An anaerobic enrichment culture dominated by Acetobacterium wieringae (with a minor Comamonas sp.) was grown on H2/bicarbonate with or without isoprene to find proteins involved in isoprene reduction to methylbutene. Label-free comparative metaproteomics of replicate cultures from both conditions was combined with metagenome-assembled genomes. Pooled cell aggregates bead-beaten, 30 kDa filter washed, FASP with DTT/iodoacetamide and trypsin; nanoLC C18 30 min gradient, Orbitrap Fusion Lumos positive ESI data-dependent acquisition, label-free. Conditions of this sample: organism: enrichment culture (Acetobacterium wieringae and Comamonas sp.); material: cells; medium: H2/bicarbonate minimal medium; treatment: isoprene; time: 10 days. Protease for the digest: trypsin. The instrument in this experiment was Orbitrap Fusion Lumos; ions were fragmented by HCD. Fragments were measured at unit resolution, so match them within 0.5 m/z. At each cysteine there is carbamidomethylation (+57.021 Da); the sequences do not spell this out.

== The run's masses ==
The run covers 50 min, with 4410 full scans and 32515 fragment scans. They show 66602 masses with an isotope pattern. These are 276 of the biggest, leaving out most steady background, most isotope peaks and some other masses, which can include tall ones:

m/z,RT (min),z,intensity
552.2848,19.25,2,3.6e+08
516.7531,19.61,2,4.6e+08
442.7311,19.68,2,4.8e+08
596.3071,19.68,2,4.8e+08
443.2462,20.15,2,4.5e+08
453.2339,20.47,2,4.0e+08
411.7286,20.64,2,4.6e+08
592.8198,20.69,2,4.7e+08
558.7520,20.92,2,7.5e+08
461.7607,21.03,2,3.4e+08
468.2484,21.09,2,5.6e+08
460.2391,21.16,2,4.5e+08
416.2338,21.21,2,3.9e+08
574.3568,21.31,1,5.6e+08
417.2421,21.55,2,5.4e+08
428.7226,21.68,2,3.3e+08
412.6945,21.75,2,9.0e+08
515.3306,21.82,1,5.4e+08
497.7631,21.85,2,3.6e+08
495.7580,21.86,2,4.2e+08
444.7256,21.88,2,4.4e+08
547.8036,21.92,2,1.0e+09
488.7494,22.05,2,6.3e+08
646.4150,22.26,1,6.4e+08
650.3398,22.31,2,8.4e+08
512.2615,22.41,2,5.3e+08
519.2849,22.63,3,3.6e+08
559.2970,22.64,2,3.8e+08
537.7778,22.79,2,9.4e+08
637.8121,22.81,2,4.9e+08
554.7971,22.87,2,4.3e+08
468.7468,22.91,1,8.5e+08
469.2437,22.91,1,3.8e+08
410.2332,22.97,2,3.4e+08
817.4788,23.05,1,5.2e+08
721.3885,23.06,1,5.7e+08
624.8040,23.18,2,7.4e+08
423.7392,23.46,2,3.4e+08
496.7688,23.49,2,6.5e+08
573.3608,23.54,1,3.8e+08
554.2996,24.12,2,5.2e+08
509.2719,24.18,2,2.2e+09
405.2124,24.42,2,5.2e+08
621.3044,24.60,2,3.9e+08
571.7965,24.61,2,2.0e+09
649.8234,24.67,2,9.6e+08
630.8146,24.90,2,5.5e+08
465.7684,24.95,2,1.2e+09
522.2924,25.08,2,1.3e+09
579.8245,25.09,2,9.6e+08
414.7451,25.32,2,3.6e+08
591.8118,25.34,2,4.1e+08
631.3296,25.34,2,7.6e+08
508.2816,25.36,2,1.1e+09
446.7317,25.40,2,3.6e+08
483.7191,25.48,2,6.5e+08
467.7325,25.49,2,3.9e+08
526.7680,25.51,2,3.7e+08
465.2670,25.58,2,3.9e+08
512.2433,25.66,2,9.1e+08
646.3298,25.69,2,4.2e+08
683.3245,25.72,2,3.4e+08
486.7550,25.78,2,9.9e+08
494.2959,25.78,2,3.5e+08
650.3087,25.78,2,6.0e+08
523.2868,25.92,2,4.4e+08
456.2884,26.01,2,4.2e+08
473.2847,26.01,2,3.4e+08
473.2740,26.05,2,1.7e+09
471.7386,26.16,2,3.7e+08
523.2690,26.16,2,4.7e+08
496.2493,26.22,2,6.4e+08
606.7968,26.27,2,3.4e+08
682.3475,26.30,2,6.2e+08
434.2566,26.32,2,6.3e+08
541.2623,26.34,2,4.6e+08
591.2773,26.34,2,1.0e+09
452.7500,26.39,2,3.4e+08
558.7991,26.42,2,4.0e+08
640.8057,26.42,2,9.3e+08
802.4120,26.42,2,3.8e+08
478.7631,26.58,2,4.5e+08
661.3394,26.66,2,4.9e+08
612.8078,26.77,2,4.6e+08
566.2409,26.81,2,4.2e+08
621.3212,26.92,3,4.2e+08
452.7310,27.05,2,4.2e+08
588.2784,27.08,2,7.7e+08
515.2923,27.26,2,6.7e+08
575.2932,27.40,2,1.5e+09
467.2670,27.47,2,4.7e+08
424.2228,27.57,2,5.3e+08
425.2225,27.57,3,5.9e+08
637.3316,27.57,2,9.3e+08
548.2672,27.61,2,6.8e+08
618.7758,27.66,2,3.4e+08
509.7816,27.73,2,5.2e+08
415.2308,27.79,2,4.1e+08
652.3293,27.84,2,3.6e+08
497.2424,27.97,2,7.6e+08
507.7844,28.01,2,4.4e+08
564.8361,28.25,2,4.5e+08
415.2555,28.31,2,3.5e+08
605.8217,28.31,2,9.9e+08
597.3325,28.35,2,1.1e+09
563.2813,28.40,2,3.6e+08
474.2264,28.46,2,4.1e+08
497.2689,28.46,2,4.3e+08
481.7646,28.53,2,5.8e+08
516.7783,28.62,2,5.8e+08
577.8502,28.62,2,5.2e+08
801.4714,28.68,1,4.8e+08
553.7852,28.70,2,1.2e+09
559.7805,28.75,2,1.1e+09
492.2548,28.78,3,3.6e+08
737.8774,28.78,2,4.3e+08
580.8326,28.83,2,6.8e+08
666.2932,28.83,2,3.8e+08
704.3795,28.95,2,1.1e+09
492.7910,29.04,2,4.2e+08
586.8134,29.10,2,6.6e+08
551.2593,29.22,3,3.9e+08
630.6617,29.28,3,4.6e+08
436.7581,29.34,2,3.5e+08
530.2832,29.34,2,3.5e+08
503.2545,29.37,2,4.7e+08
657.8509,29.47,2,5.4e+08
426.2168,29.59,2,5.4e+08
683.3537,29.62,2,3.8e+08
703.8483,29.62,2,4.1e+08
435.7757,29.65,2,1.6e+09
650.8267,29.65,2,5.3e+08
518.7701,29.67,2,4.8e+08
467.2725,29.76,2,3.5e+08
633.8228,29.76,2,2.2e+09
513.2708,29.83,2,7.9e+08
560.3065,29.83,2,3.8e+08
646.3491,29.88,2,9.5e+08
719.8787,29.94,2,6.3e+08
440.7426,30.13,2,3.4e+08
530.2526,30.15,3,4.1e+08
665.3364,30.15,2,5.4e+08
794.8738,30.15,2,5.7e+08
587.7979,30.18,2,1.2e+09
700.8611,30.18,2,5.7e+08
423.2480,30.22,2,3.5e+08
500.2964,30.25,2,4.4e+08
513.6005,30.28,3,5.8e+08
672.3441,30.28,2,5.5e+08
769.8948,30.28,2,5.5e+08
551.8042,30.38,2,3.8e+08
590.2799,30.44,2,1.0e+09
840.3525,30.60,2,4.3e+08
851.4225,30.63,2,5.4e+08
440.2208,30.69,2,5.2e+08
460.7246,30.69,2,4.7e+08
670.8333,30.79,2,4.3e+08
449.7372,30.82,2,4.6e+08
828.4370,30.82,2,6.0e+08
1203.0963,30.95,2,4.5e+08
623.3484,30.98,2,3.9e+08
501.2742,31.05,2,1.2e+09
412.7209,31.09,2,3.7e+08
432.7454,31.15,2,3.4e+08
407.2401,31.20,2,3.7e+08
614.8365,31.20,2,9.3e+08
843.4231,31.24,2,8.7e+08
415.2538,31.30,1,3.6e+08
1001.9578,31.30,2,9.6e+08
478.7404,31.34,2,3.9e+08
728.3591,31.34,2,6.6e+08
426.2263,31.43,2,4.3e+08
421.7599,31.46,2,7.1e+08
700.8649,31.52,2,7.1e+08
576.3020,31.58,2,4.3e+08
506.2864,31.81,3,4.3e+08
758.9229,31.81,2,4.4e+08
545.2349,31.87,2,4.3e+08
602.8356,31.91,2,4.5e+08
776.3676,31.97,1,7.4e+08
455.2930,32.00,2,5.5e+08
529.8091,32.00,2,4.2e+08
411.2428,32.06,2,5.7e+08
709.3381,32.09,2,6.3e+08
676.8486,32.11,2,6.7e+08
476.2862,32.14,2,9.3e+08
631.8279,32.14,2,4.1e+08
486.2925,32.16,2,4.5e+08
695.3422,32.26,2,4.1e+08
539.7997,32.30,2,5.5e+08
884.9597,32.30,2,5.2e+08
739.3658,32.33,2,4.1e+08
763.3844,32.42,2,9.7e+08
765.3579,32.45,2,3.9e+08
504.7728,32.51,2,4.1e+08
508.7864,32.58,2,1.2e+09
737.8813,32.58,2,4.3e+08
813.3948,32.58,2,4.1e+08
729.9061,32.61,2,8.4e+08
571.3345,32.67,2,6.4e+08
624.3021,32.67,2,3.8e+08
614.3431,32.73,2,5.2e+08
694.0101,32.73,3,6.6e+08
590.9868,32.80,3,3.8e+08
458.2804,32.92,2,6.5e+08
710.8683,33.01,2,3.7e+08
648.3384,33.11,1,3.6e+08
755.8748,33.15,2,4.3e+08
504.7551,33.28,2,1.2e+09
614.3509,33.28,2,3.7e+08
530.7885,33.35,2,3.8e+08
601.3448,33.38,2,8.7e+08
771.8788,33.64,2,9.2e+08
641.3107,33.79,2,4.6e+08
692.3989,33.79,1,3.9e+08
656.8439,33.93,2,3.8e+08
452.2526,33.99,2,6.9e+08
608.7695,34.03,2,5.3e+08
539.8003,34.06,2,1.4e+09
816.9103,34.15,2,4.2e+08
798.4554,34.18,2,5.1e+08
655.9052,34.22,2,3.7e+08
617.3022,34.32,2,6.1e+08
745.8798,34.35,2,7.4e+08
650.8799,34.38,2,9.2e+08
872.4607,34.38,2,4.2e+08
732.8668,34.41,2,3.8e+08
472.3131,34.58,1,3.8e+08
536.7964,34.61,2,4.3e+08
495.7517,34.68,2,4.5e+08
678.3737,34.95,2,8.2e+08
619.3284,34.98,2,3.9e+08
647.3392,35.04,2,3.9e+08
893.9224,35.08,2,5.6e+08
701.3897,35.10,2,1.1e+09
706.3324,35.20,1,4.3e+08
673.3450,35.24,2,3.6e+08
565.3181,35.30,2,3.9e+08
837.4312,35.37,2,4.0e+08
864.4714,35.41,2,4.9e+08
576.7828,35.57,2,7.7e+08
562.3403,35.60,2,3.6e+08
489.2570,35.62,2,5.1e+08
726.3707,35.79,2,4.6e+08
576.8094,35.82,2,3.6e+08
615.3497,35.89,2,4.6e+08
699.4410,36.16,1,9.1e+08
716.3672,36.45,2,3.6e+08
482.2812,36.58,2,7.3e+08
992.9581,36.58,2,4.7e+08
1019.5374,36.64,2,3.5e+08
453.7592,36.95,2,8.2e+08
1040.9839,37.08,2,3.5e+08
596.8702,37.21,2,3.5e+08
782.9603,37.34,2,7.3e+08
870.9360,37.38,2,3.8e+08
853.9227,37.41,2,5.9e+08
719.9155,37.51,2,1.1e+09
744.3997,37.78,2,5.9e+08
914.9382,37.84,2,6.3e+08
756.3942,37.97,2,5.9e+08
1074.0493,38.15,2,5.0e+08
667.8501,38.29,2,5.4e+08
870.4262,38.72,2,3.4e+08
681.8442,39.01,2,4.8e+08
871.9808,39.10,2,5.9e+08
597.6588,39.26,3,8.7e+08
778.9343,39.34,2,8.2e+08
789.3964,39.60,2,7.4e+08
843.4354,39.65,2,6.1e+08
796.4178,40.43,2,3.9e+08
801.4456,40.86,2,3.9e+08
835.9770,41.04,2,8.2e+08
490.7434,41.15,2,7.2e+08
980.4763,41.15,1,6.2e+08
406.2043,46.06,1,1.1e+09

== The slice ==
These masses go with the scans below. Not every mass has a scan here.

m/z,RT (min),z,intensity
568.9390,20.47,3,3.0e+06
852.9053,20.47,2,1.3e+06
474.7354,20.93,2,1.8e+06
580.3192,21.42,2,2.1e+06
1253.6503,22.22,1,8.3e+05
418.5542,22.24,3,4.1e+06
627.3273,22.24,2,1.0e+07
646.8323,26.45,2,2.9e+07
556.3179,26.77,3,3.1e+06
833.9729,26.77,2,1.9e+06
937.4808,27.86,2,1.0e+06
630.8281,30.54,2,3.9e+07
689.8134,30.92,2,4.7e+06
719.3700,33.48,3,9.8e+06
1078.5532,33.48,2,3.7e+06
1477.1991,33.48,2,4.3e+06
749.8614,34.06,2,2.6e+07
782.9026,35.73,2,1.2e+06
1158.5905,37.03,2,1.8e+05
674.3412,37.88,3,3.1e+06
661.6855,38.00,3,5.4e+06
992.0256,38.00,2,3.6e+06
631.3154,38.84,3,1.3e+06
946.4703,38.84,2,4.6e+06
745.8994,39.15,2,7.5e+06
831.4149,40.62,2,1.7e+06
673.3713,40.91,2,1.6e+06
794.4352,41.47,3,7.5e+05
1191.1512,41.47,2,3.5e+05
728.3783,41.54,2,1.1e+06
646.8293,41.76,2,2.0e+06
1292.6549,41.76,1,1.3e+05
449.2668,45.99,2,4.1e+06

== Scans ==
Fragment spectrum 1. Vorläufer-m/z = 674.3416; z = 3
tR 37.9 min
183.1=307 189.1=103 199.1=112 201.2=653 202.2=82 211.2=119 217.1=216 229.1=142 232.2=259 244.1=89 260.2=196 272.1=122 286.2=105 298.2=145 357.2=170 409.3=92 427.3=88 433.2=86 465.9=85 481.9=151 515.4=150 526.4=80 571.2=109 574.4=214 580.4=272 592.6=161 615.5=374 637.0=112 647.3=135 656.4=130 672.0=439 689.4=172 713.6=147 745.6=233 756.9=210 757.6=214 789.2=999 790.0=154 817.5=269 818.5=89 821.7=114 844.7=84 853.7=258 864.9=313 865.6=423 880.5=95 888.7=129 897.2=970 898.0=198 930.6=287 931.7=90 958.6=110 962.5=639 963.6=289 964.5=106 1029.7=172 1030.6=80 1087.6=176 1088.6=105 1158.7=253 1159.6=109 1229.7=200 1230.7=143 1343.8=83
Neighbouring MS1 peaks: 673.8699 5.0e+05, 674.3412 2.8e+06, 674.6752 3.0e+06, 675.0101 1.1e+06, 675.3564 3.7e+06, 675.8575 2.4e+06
Candidates, best first:
- EVSESM[Oxidation]LAEVLKDANELK: 0.99
Explained peaks: {"201.2": "a2", "211.2": "b2-H2O", "229.1": "b2", "260.2": "y2", "298.2": "b3-H2O", "409.3": "y7++", "427.3": "b4-H2O", "465.9": "y8++", "515.4": "y9++", "574.4": "y5", "615.5": "y11++", "672.0": "y12++", "689.4": "y6", "745.6": "y13++", "789.2": "y14++", "817.5": "y7", "818.5": "y7 isotope", "844.7": "y15-H2O++", "853.7": "y15++", "897.2": "y16++", "930.6": "y8", "931.7": "y8 isotope", "1029.7": "y9", "1030.6": "y9 isotope", "1158.7": "y10", "1159.6": "y10 isotope", "1229.7": "y11", "1230.7": "y11 isotope"}

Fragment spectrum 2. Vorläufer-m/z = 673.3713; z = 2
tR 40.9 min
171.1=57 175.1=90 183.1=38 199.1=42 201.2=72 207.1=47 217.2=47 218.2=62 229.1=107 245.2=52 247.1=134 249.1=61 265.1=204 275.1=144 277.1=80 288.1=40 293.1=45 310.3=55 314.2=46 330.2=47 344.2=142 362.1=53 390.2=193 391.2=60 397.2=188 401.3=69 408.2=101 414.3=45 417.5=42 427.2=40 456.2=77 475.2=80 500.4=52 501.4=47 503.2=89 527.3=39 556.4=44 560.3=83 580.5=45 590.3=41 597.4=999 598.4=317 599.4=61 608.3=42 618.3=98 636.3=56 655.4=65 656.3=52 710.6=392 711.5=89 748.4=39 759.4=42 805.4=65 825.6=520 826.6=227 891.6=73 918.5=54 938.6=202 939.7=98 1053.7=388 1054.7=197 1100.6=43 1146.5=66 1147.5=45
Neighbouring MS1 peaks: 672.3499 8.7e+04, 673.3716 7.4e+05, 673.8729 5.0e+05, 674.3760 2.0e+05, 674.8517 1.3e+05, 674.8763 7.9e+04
Candidates, best first:
- EYDLDIPVLIR: 0.99
Explained peaks: {"175.1": "y1", "265.1": "a2", "275.1": "b2-H2O", "288.1": "y2", "293.1": "b2", "390.2": "b3-H2O", "401.3": "y3", "408.2": "b3", "500.4": "y4", "503.2": "b4-H2O", "580.5": "y5-NH3", "597.4": "y5", "598.4": "y5 isotope", "608.3": "a5", "618.3": "b5-H2O", "636.3": "b5", "710.6": "y6", "711.5": "y6 isotope", "825.6": "y7", "826.6": "y7 isotope", "938.6": "y8", "939.7": "y8 isotope", "1053.7": "y9", "1054.7": "y9 isotope"}

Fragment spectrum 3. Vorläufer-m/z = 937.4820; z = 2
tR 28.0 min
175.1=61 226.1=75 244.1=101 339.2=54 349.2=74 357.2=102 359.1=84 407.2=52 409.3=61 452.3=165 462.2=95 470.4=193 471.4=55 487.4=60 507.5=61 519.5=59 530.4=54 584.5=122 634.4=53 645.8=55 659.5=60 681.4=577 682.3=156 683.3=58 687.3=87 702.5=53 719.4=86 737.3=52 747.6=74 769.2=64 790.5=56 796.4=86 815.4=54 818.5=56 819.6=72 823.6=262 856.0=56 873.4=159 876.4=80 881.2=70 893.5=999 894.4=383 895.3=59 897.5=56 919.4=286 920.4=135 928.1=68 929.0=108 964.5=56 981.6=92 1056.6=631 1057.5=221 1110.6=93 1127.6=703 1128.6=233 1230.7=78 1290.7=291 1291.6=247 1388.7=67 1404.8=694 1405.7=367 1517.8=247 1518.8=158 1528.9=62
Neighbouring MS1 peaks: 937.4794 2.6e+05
Candidates, best first:
- IDKLNYAYPDGHQAIR: 0.99
Explained peaks: {"175.1": "y1", "339.2": "b3-H2O", "357.2": "b3", "452.3": "b4-H2O", "470.4": "b4", "471.4": "b4 isotope", "487.4": "y4", "584.5": "b5", "645.8": "y11++", "681.4": "y6", "682.3": "y6 isotope", "719.4": "a6", "747.6": "b6", "790.5": "a7", "796.4": "y7", "818.5": "b7", "823.6": "y14++", "876.4": "y8-NH3", "881.2": "y15++", "893.5": "y8", "894.4": "y8 isotope", "964.5": "b8-NH3", "981.6": "b8", "1056.6": "y9", "1057.5": "y9 isotope", "1110.6": "y10-NH3", "1127.6": "y10", "1128.6": "y10 isotope", "1290.7": "y11", "1291.6": "y11 isotope", "1404.8": "y12", "1405.7": "y12 isotope", "1517.8": "y13", "1518.8": "y13 isotope"}

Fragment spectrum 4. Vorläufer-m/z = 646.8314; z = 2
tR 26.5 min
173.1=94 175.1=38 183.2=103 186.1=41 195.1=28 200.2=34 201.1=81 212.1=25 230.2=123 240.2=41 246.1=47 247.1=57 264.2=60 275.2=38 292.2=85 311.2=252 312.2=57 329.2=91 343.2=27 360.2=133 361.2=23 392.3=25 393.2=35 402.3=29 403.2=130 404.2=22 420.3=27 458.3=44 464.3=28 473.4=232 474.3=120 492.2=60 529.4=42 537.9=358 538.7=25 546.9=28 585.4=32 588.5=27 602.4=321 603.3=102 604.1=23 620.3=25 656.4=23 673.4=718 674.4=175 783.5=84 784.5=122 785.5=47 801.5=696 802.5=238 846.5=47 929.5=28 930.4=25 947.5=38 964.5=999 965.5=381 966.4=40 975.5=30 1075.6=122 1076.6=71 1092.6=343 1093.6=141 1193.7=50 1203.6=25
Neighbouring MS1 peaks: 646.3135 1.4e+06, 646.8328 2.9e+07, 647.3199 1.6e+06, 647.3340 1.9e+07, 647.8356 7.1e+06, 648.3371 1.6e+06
Candidates, best first:
- VTQYQAEINAR: 0.99
Explained peaks: {"173.1": "a2", "175.1": "y1", "183.2": "b2-H2O", "201.1": "b2", "246.1": "y2", "311.2": "b3-H2O", "329.2": "b3", "343.2": "y3-NH3", "360.2": "y3", "361.2": "y3 isotope", "464.3": "a4", "473.4": "y4", "492.2": "b4", "537.9": "y9-H2O++", "546.9": "y9++", "585.4": "y5-NH3", "602.4": "y5", "620.3": "b5", "656.4": "y6-NH3", "673.4": "y6", "783.5": "y7-H2O", "784.5": "y7-NH3", "785.5": "y7-NH3 isotope", "801.5": "y7", "947.5": "y8-NH3", "964.5": "y8", "965.5": "y8 isotope", "1075.6": "y9-NH3", "1076.6": "y9-NH3 isotope", "1092.6": "y9", "1093.6": "y9 isotope", "1193.7": "y10"}

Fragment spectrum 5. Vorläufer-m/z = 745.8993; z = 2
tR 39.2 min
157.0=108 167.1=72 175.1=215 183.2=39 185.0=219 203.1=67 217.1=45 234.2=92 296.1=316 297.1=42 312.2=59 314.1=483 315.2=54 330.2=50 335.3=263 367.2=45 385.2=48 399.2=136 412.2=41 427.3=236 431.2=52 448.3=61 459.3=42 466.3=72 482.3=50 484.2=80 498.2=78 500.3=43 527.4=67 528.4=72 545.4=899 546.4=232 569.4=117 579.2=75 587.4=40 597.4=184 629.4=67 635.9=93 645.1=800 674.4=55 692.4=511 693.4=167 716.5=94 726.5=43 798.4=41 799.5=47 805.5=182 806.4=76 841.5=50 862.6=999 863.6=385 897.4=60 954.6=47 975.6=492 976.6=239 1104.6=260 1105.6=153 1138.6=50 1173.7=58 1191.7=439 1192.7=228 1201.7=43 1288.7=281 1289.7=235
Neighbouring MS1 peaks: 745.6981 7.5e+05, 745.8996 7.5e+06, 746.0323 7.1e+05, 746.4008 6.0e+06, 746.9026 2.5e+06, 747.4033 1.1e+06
Candidates, best first:
- AMPSELGLFPITSK: 0.99
Explained peaks: {"175.1": "a2", "185.0": "b2-H2O", "203.1": "b2", "217.1": "y2-NH3", "234.2": "y2", "335.3": "y3", "431.2": "y4-NH3", "448.3": "y4", "498.2": "b5-H2O", "527.4": "y5-H2O", "528.4": "y5-NH3", "545.4": "y5", "546.4": "y5 isotope", "587.4": "y11-H2O++", "629.4": "b6", "635.9": "y12-H2O++", "645.1": "y12++", "674.4": "y6-H2O", "692.4": "y6", "693.4": "y6 isotope", "799.5": "b8", "805.5": "y7", "806.4": "y7 isotope", "862.6": "y8", "863.6": "y8 isotope", "975.6": "y9", "976.6": "y9 isotope", "1104.6": "y10", "1105.6": "y10 isotope", "1138.6": "b11-H2O", "1173.7": "y11-H2O", "1191.7": "y11", "1192.7": "y11 isotope", "1288.7": "y12", "1289.7": "y12 isotope"}

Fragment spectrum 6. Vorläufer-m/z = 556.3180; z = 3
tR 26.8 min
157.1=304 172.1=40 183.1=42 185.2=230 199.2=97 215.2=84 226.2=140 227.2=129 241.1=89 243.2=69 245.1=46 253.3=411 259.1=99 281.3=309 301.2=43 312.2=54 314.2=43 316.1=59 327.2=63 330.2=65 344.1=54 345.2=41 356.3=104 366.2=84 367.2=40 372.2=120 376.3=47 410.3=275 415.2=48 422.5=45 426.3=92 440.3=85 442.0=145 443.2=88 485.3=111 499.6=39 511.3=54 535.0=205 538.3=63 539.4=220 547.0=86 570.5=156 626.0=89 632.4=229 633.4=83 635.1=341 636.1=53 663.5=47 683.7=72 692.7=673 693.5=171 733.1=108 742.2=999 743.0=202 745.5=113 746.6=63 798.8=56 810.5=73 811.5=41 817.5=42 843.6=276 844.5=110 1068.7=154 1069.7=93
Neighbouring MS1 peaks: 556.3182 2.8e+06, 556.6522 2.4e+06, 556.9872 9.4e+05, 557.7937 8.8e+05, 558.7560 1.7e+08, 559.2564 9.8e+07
Candidates, best first:
- ALVDEAPKPLKEGATK: 0.99
Explained peaks: {"157.1": "a2", "185.2": "b2", "253.3": "y5++", "301.2": "y3-H2O", "376.3": "y4", "422.5": "y8++", "535.0": "y10++", "570.5": "y11++", "626.0": "y12-H2O++", "635.1": "y12++", "692.7": "y13++", "733.1": "y14-H2O++", "742.2": "y14++", "798.8": "y15++", "843.6": "y8", "844.5": "y8 isotope", "1068.7": "y10", "1069.7": "y10 isotope"}

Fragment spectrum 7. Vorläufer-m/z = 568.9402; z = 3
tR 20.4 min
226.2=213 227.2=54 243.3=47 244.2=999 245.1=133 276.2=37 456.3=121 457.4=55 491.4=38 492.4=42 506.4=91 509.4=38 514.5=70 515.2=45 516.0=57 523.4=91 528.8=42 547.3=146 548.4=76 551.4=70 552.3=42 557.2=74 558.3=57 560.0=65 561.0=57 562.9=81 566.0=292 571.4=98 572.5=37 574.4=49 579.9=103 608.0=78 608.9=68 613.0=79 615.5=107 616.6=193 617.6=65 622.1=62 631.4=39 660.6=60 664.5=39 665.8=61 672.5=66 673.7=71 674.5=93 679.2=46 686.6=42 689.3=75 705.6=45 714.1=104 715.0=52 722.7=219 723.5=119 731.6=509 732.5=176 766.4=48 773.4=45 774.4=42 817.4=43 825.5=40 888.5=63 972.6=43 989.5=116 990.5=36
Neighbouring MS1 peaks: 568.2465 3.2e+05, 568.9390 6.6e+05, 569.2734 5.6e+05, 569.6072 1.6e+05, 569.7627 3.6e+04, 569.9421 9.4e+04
Candidates, best first:
- DDNKTDKNNITSDPK: 0.99
Explained peaks: {"226.2": "y2-H2O", "244.2": "y2", "456.3": "b4-NH3", "523.4": "b9++", "547.3": "y5", "574.4": "b5", "579.9": "b10++", "689.3": "b6", "722.7": "b13-H2O++ or b13-NH3++", "731.6": "b13++", "817.4": "b7", "888.5": "y8"}

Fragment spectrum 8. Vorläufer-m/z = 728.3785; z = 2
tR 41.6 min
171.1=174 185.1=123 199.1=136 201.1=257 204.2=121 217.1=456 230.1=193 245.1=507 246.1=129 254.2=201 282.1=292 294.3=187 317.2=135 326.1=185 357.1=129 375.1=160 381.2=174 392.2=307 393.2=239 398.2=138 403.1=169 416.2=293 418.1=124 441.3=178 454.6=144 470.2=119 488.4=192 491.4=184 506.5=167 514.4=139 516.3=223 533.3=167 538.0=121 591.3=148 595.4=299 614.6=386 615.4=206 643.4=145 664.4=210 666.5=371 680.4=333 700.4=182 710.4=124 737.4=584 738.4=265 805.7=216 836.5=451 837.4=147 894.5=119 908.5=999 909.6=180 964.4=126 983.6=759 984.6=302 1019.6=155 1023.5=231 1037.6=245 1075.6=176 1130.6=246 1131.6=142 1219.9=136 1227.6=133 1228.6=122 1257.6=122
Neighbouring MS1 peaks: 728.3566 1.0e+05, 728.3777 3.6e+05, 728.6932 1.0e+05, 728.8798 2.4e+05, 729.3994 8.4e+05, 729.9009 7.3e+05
Candidates, best first:
- DLPFFVAAGYEVK: 0.99
Explained peaks: {"201.1": "a2", "326.1": "b3", "595.4": "y5", "614.6": "y11++", "666.5": "y6", "737.4": "y7", "738.4": "y7 isotope", "836.5": "y8", "837.4": "y8 isotope", "983.6": "y9", "984.6": "y9 isotope", "1130.6": "y10", "1131.6": "y10 isotope", "1227.6": "y11", "1228.6": "y11 isotope"}

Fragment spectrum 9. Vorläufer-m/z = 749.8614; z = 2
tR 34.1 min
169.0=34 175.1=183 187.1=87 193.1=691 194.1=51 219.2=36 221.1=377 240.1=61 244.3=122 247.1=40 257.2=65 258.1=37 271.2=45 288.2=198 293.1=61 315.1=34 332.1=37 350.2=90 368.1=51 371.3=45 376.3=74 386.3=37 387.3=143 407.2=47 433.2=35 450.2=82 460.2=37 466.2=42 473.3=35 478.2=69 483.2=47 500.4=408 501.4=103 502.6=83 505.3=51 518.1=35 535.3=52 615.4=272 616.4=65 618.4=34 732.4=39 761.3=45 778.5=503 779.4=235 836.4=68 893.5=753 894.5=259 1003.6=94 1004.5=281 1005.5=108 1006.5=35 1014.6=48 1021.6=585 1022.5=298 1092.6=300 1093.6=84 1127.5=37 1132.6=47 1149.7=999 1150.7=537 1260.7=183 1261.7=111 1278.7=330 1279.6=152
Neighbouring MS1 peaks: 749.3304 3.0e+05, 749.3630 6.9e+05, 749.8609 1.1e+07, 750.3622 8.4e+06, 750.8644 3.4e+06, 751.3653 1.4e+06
Candidates, best first:
- GYEGAQDYDLVLR: 0.99
Explained peaks: {"175.1": "y1", "193.1": "a2", "221.1": "b2", "271.2": "y2-NH3", "288.2": "y2", "332.1": "b3-H2O", "350.2": "b3", "387.3": "y3", "407.2": "b4", "450.2": "a5", "460.2": "b5-H2O", "478.2": "b5", "500.4": "y4", "501.4": "y4 isotope", "615.4": "y5", "616.4": "y5 isotope", "778.5": "y6", "779.4": "y6 isotope", "893.5": "y7", "894.5": "y7 isotope", "1003.6": "y8-H2O", "1004.5": "y8-NH3", "1005.5": "y8-NH3 isotope", "1021.6": "y8", "1022.5": "y8 isotope", "1092.6": "y9", "1093.6": "y9 isotope", "1132.6": "y10-NH3", "1149.7": "y10", "1150.7": "y10 isotope", "1260.7": "y11-H2O", "1278.7": "y11", "1279.6": "y11 isotope"}

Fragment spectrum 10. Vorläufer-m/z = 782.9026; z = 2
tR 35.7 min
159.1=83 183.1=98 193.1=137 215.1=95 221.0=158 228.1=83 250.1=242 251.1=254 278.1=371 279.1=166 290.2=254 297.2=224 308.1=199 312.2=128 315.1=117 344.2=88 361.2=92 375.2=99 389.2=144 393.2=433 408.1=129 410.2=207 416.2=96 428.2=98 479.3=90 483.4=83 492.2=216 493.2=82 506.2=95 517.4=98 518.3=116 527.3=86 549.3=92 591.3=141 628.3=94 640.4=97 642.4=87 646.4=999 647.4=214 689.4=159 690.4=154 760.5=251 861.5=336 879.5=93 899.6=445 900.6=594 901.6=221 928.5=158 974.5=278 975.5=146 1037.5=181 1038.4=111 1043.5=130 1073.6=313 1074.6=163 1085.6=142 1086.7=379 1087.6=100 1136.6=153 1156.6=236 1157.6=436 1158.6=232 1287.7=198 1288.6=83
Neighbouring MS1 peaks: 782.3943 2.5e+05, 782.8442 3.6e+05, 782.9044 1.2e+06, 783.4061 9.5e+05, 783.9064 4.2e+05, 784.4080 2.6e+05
Candidates, best first:
- NYDVVLTNPPFGTK: 0.99
Explained peaks: {"250.1": "a2", "278.1": "b2", "375.2": "b3-H2O", "393.2": "b3", "492.2": "b4", "493.2": "b4 isotope", "549.3": "y5", "591.3": "b5", "646.4": "y6", "647.4": "y6 isotope", "760.5": "y7", "861.5": "y8", "974.5": "y9", "975.5": "y9 isotope", "1073.6": "y10", "1074.6": "y10 isotope", "1085.6": "a10", "1287.7": "y12", "1288.6": "y12 isotope"}

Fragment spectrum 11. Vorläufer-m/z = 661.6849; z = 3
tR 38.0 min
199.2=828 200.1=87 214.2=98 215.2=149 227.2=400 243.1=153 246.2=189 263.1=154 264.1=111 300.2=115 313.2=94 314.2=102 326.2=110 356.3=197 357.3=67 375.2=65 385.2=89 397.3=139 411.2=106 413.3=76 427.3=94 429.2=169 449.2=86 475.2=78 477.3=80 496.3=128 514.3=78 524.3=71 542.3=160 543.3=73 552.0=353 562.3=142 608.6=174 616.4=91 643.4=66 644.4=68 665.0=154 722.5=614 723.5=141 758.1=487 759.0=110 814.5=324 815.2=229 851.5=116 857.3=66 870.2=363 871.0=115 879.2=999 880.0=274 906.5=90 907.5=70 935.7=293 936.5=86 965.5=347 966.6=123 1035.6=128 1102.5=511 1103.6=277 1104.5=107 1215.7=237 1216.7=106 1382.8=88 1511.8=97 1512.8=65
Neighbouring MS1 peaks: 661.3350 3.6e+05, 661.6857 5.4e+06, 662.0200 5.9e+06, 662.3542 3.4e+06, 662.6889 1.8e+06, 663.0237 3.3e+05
Candidates, best first:
- LLELADIIHNEPSYEVK: 0.99
Explained peaks: {"199.2": "a2", "227.2": "b2", "246.2": "y2", "313.2": "y5++", "356.3": "b3", "375.2": "y3", "552.0": "y9++", "608.6": "y10++", "665.0": "y11++", "722.5": "y12++ or y6", "758.1": "y13++", "814.5": "y14++", "851.5": "y7", "879.2": "y15++", "935.7": "y16++", "965.5": "y8", "966.6": "y8 isotope", "1102.5": "y9", "1103.6": "y9 isotope", "1215.7": "y10", "1216.7": "y10 isotope"}

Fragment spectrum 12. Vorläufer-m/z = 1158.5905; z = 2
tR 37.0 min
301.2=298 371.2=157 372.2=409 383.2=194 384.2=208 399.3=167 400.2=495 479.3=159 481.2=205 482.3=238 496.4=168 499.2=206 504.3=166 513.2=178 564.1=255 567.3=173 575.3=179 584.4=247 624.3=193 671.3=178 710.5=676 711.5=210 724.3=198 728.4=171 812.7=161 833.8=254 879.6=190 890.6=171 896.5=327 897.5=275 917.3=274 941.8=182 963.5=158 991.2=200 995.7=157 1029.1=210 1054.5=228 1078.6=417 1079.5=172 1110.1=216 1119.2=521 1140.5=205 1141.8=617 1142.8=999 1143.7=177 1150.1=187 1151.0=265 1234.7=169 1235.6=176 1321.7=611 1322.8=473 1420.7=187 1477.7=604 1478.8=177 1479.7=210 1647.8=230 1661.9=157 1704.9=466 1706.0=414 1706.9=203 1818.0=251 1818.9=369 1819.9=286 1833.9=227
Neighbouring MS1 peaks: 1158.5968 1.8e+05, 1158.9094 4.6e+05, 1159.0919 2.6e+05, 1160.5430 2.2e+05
Candidates, best first:
- VNGEVIGGIGVSGGSVDEDMIIAK: 0.90
Explained peaks: {"372.2": "a4", "383.2": "b4-NH3", "400.2": "b4", "481.2": "b5-H2O", "482.3": "b5-NH3", "499.2": "b5", "575.3": "y5", "584.4": "a6", "879.6": "b10-NH3", "896.5": "b10", "995.7": "b11", "1234.7": "y12", "1321.7": "y13", "1322.8": "y13 isotope", "1420.7": "y14", "1477.7": "y15", "1478.8": "y15 isotope", "1479.7": "b17-H2O", "1647.8": "y17", "1704.9": "y18", "1706.0": "y18 isotope", "1818.0": "y19"}

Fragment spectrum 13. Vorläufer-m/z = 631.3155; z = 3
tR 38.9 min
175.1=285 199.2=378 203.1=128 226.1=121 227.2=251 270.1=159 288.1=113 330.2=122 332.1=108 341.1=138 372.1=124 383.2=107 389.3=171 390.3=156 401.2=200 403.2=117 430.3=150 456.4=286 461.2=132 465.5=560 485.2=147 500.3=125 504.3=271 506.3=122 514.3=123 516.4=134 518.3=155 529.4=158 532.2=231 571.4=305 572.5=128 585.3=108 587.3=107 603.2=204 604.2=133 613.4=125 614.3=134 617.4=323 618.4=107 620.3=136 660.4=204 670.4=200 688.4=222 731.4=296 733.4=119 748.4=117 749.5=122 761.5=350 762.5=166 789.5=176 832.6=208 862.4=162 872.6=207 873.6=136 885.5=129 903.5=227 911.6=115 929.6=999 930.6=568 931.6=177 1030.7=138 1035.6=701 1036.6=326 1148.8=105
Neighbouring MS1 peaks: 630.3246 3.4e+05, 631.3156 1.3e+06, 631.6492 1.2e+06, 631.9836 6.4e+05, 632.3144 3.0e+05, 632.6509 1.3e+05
Candidates, best first:
- AMEEAAQMTPATMVAVLK: 0.99
Explained peaks: {"175.1": "a2", "203.1": "b2", "332.1": "b3", "430.3": "y4", "461.2": "b4", "465.5": "y9++", "529.4": "y5", "532.2": "b5", "585.3": "b6-H2O", "603.2": "b6", "660.4": "y6", "731.4": "b7", "761.5": "y7", "762.5": "y7 isotope", "832.6": "y8", "862.4": "b8", "929.6": "y9", "930.6": "y9 isotope", "1030.7": "y10"}

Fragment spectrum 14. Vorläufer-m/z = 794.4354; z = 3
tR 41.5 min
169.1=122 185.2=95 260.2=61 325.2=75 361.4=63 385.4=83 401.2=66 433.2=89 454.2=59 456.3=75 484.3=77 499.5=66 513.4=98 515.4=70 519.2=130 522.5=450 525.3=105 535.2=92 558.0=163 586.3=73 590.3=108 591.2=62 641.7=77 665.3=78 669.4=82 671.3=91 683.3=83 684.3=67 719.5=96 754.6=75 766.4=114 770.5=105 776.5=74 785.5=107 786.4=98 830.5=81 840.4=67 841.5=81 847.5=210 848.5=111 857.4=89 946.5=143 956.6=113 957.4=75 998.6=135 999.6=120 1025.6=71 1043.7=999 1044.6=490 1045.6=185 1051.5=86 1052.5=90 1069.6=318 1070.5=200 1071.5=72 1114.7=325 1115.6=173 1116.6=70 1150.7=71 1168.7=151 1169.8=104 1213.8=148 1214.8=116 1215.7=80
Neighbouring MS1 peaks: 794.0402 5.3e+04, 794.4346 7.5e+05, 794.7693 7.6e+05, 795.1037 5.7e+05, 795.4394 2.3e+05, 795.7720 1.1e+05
Candidates, best first:
- IVDGVNATLDAVVAPVQEASATLK: 0.99
Explained peaks: {"185.2": "a2", "361.4": "y3", "385.4": "b4", "456.3": "a5", "484.3": "b5", "522.5": "y10++", "558.0": "y11++", "590.3": "y6", "669.4": "b7", "719.5": "y7", "770.5": "b8", "830.5": "y8-NH3", "847.5": "y8", "848.5": "y8 isotope", "857.4": "y17++", "946.5": "y9", "998.6": "b10", "1025.6": "y10-H2O", "1043.7": "y10", "1044.6": "y10 isotope", "1051.5": "b11-H2O", "1069.6": "b11", "1070.5": "b11 isotope", "1114.7": "y11", "1115.6": "y11 isotope", "1150.7": "b12-H2O", "1168.7": "b12", "1169.8": "b12 isotope", "1213.8": "y12", "1214.8": "y12 isotope"}

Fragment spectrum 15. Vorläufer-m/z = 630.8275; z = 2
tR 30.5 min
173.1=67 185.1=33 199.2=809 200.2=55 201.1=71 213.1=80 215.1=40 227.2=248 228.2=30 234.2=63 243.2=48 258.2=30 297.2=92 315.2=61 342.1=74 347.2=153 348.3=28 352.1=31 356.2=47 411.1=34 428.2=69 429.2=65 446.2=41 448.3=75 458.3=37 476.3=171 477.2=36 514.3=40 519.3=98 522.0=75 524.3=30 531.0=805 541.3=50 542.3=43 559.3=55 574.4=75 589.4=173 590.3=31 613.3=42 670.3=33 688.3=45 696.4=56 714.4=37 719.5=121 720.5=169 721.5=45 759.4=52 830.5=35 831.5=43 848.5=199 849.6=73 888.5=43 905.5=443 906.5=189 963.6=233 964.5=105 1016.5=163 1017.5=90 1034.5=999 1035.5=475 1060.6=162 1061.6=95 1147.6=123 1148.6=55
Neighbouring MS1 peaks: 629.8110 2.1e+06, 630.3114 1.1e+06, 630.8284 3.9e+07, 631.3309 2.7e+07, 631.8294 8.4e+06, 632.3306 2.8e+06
Candidates, best first:
- LIEGQMLEAEK: 0.99
Explained peaks: {"199.2": "a2", "227.2": "b2", "258.2": "y2-H2O", "347.2": "y3", "356.2": "b3", "458.3": "y4-H2O", "476.3": "y4", "477.2": "y4 isotope", "524.3": "b5-NH3", "541.3": "b5", "574.4": "y10++", "589.4": "y5", "590.3": "y5 isotope", "720.5": "y6", "721.5": "y6 isotope", "830.5": "y7-H2O", "831.5": "y7-NH3", "848.5": "y7", "849.6": "y7 isotope", "888.5": "y8-NH3", "905.5": "y8", "906.5": "y8 isotope", "1016.5": "y9-H2O", "1034.5": "y9", "1035.5": "y9 isotope", "1147.6": "y10", "1148.6": "y10 isotope"}

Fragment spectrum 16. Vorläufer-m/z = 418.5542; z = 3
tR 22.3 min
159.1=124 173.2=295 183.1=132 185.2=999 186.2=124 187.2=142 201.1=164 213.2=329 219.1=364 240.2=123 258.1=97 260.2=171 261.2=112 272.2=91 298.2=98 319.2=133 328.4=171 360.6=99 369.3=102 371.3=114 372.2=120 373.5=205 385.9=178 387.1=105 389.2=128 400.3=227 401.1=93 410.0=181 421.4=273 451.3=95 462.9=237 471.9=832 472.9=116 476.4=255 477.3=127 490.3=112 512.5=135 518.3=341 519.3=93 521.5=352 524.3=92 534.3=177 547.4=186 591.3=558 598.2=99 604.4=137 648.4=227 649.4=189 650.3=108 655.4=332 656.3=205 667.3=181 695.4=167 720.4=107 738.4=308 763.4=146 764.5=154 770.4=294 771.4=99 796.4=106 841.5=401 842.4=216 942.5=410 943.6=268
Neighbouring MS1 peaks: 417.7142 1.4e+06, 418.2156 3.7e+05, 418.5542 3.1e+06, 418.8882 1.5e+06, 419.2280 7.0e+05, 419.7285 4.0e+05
Candidates, best first:
- VIVTADHGNAEK: 0.98
Explained peaks: {"185.2": "a2", "213.2": "b2", "219.1": "y6+++", "328.4": "y6++", "385.9": "y7++ or y11+++", "421.4": "y8++", "471.9": "y9++", "518.3": "y5", "519.3": "y5 isotope", "521.5": "y10++", "655.4": "y6", "770.4": "y7", "771.4": "y7 isotope", "841.5": "y8", "842.4": "y8 isotope", "942.5": "y9", "943.6": "y9 isotope"}

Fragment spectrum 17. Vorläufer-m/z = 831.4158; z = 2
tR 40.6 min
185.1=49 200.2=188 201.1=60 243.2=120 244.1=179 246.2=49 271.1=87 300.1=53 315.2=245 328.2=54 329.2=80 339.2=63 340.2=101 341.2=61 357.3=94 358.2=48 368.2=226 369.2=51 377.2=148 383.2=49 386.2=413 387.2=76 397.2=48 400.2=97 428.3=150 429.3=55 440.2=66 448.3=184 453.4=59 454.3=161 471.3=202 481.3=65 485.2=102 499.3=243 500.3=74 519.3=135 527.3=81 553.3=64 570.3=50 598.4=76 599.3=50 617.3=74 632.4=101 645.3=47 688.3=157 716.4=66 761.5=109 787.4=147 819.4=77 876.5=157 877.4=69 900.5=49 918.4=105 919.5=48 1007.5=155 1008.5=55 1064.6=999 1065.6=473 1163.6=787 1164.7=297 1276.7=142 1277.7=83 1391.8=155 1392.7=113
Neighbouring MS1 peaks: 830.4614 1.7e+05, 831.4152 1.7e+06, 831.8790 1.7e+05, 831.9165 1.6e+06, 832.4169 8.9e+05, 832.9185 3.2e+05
Candidates, best first:
- AAGADIVGMDELAAMVK: 0.99
Explained peaks: {"200.2": "b3", "243.2": "a4", "246.2": "y2", "271.1": "b4", "368.2": "b5-H2O", "377.2": "y3", "386.2": "b5", "387.2": "b5 isotope", "448.3": "y4", "471.3": "a6", "481.3": "b6-H2O", "499.3": "b6", "500.3": "b6 isotope", "519.3": "y5", "570.3": "a7", "598.4": "b7", "632.4": "y6", "761.5": "y7", "876.5": "y8", "877.4": "y8 isotope", "1007.5": "y9", "1008.5": "y9 isotope", "1064.6": "y10", "1065.6": "y10 isotope", "1163.6": "y11", "1164.7": "y11 isotope", "1276.7": "y12", "1277.7": "y12 isotope", "1391.8": "y13", "1392.7": "y13 isotope"}

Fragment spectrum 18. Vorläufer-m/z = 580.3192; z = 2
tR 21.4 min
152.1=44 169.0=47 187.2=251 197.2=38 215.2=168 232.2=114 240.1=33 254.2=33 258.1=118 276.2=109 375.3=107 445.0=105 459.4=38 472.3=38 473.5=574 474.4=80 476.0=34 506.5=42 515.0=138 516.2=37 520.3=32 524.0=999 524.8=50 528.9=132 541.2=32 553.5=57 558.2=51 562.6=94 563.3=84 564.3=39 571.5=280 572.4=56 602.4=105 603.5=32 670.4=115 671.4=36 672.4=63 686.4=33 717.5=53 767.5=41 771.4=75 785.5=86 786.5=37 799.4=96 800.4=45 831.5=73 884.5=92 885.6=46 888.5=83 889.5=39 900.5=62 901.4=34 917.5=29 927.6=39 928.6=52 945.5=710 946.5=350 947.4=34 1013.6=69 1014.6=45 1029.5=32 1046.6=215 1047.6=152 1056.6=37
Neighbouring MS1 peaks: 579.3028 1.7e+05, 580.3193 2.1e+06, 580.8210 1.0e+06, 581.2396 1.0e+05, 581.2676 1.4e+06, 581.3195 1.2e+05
Candidates, best first:
- LTGGNDKVVEK: 0.99
Explained peaks: {"187.2": "a2", "197.2": "b2-H2O", "215.2": "b2", "254.2": "b3-H2O", "258.1": "y2-H2O", "276.2": "y2", "375.3": "y3", "445.0": "y8++", "473.5": "y9++", "474.4": "y4", "515.0": "y10-H2O++", "524.0": "y10++", "541.2": "b6-NH3", "558.2": "b6", "571.5": "precursor-H2O++", "602.4": "y5", "603.5": "y5 isotope", "686.4": "b7", "717.5": "y6", "767.5": "b8-H2O", "785.5": "b8", "786.5": "b8 isotope", "831.5": "y7", "884.5": "b9", "885.6": "b9 isotope", "888.5": "y8", "889.5": "y8 isotope", "927.6": "y9-H2O", "928.6": "y9-NH3", "945.5": "y9", "946.5": "y9 isotope", "1013.6": "b10", "1014.6": "b10 isotope", "1029.5": "y10-NH3", "1046.6": "y10", "1047.6": "y10 isotope"}

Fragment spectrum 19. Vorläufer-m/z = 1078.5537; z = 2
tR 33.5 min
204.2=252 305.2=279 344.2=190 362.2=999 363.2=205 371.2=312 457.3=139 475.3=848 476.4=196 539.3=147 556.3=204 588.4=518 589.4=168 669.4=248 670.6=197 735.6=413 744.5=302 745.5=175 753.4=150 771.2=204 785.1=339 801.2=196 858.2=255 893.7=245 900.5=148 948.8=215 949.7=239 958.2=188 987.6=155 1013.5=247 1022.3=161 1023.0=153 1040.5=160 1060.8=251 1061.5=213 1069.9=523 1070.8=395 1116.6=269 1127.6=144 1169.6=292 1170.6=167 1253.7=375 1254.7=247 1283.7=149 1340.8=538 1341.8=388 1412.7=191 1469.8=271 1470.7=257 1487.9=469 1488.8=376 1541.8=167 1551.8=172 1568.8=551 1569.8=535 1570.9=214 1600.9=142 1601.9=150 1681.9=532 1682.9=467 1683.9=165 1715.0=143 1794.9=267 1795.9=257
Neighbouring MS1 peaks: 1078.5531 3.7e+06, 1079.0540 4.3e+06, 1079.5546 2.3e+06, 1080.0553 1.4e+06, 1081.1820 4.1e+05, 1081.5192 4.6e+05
Candidates, best first:
- LEQANLFSHENEGVIIGTGK: 0.99
Explained peaks: {"204.2": "y2", "305.2": "y3", "344.2": "y4-H2O", "362.2": "y4", "363.2": "y4 isotope", "371.2": "b3", "457.3": "y5-H2O", "475.3": "y5", "476.4": "y5 isotope", "539.3": "b5-NH3", "556.3": "b5", "588.4": "y6", "589.4": "y6 isotope", "669.4": "b6", "735.6": "b13++ or y14-H2O++", "744.5": "y8", "745.5": "y8 isotope", "785.1": "b14++", "801.2": "y15++", "858.2": "y16++", "893.7": "y17++", "987.6": "y10", "1022.3": "y19++", "1040.5": "b9", "1069.9": "precursor-H2O++", "1116.6": "y11", "1169.6": "b10", "1170.6": "b10 isotope", "1253.7": "y12", "1254.7": "y12 isotope", "1283.7": "b11", "1340.8": "y13", "1341.8": "y13 isotope", "1412.7": "b12", "1469.8": "b13", "1470.7": "b13 isotope", "1487.9": "y14", "1488.8": "y14 isotope", "1551.8": "b14-NH3", "1568.8": "b14", "1569.8": "b14 isotope", "1600.9": "y15", "1601.9": "y15 isotope", "1681.9": "b15", "1682.9": "b15 isotope", "1715.0": "y16", "1794.9": "b16", "1795.9": "b16 isotope"}

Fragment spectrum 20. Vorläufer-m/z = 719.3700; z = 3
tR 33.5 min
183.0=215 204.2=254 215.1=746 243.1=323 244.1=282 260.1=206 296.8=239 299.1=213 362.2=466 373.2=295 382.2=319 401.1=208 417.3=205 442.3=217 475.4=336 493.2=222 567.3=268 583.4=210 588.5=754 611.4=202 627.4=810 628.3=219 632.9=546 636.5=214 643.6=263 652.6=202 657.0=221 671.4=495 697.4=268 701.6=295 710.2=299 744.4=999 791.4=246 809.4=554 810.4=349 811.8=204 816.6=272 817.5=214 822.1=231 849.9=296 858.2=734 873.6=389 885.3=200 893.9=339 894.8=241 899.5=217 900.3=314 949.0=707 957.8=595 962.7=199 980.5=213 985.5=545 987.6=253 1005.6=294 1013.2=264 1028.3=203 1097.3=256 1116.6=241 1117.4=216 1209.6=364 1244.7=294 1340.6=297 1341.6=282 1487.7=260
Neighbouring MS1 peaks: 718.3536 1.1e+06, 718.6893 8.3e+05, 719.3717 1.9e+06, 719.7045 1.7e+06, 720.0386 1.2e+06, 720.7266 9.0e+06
The same neutral mass as scan 19, in a different charge state and at about the same time. The peaks in common include scan 19's y6, y8, y10, y11, y13, y14, y16++ and y17++.
Candidates, best first:
- LEQANLFSHENEGVIIGTGK: 0.99
Explained peaks: {"204.2": "y2", "215.1": "a2", "243.1": "b2", "362.2": "y4", "442.3": "b4", "475.4": "y5", "588.5": "y6", "627.4": "y12++", "744.4": "y8", "816.6": "b7", "858.2": "y16++", "873.6": "y9", "893.9": "y17++", "957.8": "y18++", "987.6": "y10", "1005.6": "b19++", "1013.2": "y19-H2O++", "1116.6": "y11", "1340.6": "y13", "1341.6": "y13 isotope", "1487.7": "y14"}

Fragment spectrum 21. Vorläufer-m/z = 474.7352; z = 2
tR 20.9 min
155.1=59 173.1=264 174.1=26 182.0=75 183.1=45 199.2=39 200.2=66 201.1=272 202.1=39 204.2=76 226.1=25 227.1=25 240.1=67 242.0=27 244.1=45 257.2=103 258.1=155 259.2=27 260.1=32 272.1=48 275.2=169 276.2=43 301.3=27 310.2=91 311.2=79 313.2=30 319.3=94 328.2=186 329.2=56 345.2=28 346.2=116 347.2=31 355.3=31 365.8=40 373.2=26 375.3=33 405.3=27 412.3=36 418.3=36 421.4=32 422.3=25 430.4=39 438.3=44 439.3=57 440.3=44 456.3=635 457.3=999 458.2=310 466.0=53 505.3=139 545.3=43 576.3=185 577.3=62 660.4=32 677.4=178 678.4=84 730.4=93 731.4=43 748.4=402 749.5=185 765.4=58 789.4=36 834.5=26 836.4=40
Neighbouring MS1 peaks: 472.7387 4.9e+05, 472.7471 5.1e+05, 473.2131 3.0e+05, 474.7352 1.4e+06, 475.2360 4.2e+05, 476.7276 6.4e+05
Candidates, best first:
- AEATASVDGK: 0.99
Explained peaks: {"173.1": "a2", "201.1": "b2", "204.2": "y2", "272.1": "b3", "319.3": "y3", "345.2": "a4", "373.2": "b4", "418.3": "y4", "505.3": "y5", "576.3": "y6", "577.3": "y6 isotope", "660.4": "y7-NH3", "677.4": "y7", "678.4": "y7 isotope", "730.4": "y8-H2O", "748.4": "y8", "749.5": "y8 isotope"}

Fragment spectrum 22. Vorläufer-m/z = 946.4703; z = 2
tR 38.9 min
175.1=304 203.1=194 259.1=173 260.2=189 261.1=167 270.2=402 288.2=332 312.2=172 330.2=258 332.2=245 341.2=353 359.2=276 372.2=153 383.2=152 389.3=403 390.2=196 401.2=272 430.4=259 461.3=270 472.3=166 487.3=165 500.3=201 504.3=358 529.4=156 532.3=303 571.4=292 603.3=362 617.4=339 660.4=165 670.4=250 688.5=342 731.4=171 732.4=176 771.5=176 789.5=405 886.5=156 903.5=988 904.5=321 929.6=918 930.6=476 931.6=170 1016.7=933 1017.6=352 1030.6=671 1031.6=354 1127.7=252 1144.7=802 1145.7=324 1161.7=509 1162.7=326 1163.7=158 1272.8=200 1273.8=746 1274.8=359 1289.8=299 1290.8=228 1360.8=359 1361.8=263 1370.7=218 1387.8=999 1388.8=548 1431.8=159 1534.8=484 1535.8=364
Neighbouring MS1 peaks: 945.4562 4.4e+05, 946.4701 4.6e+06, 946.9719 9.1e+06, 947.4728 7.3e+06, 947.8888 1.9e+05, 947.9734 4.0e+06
Same neutral mass as scan 13, at another charge and at about the same time. Shared peaks include scan 13's b5, b6, b7, y4, y5, y6, y9 and y10.
Candidates, best first:
- AMEEAAQMTPATMVAVLK: 0.99
Explained peaks: {"175.1": "a2", "203.1": "b2", "260.2": "y2", "332.2": "b3", "341.2": "y3-H2O", "359.2": "y3", "430.4": "y4", "461.3": "b4", "529.4": "y5", "532.3": "b5", "603.3": "b6", "660.4": "y6", "731.4": "b7", "929.6": "y9", "930.6": "y9 isotope", "1030.6": "y10", "1031.6": "y10 isotope", "1161.7": "y11", "1162.7": "y11 isotope", "1272.8": "y12-NH3", "1289.8": "y12", "1290.8": "y12 isotope", "1360.8": "y13", "1361.8": "y13 isotope", "1431.8": "y14"}

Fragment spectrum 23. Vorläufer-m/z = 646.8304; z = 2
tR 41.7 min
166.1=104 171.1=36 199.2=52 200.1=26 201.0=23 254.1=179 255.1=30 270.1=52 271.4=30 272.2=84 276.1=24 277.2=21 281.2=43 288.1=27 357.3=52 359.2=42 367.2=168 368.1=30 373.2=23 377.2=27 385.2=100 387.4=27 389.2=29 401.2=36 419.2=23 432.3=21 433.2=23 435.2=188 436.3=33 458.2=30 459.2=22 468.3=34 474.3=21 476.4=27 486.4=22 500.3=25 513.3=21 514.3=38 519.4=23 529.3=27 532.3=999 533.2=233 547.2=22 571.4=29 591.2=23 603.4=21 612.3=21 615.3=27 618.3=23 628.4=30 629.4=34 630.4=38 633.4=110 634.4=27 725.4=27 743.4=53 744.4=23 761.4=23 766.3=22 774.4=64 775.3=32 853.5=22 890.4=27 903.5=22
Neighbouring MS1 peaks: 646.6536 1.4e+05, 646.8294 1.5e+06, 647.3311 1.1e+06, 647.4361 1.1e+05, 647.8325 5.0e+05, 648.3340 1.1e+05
Candidates, best first:
- ASLIFGATPPGDF: 0.99
Explained peaks: {"166.1": "y1", "254.1": "b3-H2O", "272.2": "b3", "281.2": "y2", "357.3": "a4", "367.2": "b4-H2O", "368.1": "b4-H2O isotope", "385.2": "b4", "435.2": "y4", "436.3": "y4 isotope", "532.3": "y5", "533.2": "y5 isotope", "571.4": "b6-H2O", "615.3": "y6-H2O", "633.4": "y6", "634.4": "y6 isotope", "890.4": "y9-H2O"}

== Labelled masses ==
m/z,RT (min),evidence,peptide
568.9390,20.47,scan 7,DDNKTDKNNITSDPK
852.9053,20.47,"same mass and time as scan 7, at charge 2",DDNKTDKNNITSDPK
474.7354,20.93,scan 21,AEATASVDGK
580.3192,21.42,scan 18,LTGGNDKVVEK
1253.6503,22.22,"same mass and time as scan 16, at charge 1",VIVTADHGNAEK
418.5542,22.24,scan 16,VIVTADHGNAEK
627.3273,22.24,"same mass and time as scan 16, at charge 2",VIVTADHGNAEK
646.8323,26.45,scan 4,VTQYQAEINAR
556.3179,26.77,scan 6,ALVDEAPKPLKEGATK
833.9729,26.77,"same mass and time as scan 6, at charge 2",ALVDEAPKPLKEGATK
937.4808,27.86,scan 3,IDKLNYAYPDGHQAIR
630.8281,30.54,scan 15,LIEGQMLEAEK
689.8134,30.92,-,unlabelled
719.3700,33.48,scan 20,LEQANLFSHENEGVIIGTGK
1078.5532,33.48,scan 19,LEQANLFSHENEGVIIGTGK
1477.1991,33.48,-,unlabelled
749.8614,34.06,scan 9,GYEGAQDYDLVLR
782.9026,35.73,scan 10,NYDVVLTNPPFGTK
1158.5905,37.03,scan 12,VNGEVIGGIGVSGGSVDEDMIIAK
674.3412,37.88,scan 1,EVSESM[Oxidation]LAEVLKDANELK
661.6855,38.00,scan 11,LLELADIIHNEPSYEVK
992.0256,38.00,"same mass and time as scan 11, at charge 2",LLELADIIHNEPSYEVK
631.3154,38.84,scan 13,AMEEAAQMTPATMVAVLK
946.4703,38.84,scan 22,AMEEAAQMTPATMVAVLK
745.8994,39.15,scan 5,AMPSELGLFPITSK
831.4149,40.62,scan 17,AAGADIVGMDELAAMVK
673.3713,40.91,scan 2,EYDLDIPVLIR
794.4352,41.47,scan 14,IVDGVNATLDAVVAPVQEASATLK
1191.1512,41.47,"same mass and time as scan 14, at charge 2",IVDGVNATLDAVVAPVQEASATLK
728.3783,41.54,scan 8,DLPFFVAAGYEVK
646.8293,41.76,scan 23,ASLIFGATPPGDF
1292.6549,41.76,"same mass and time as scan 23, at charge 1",ASLIFGATPPGDF
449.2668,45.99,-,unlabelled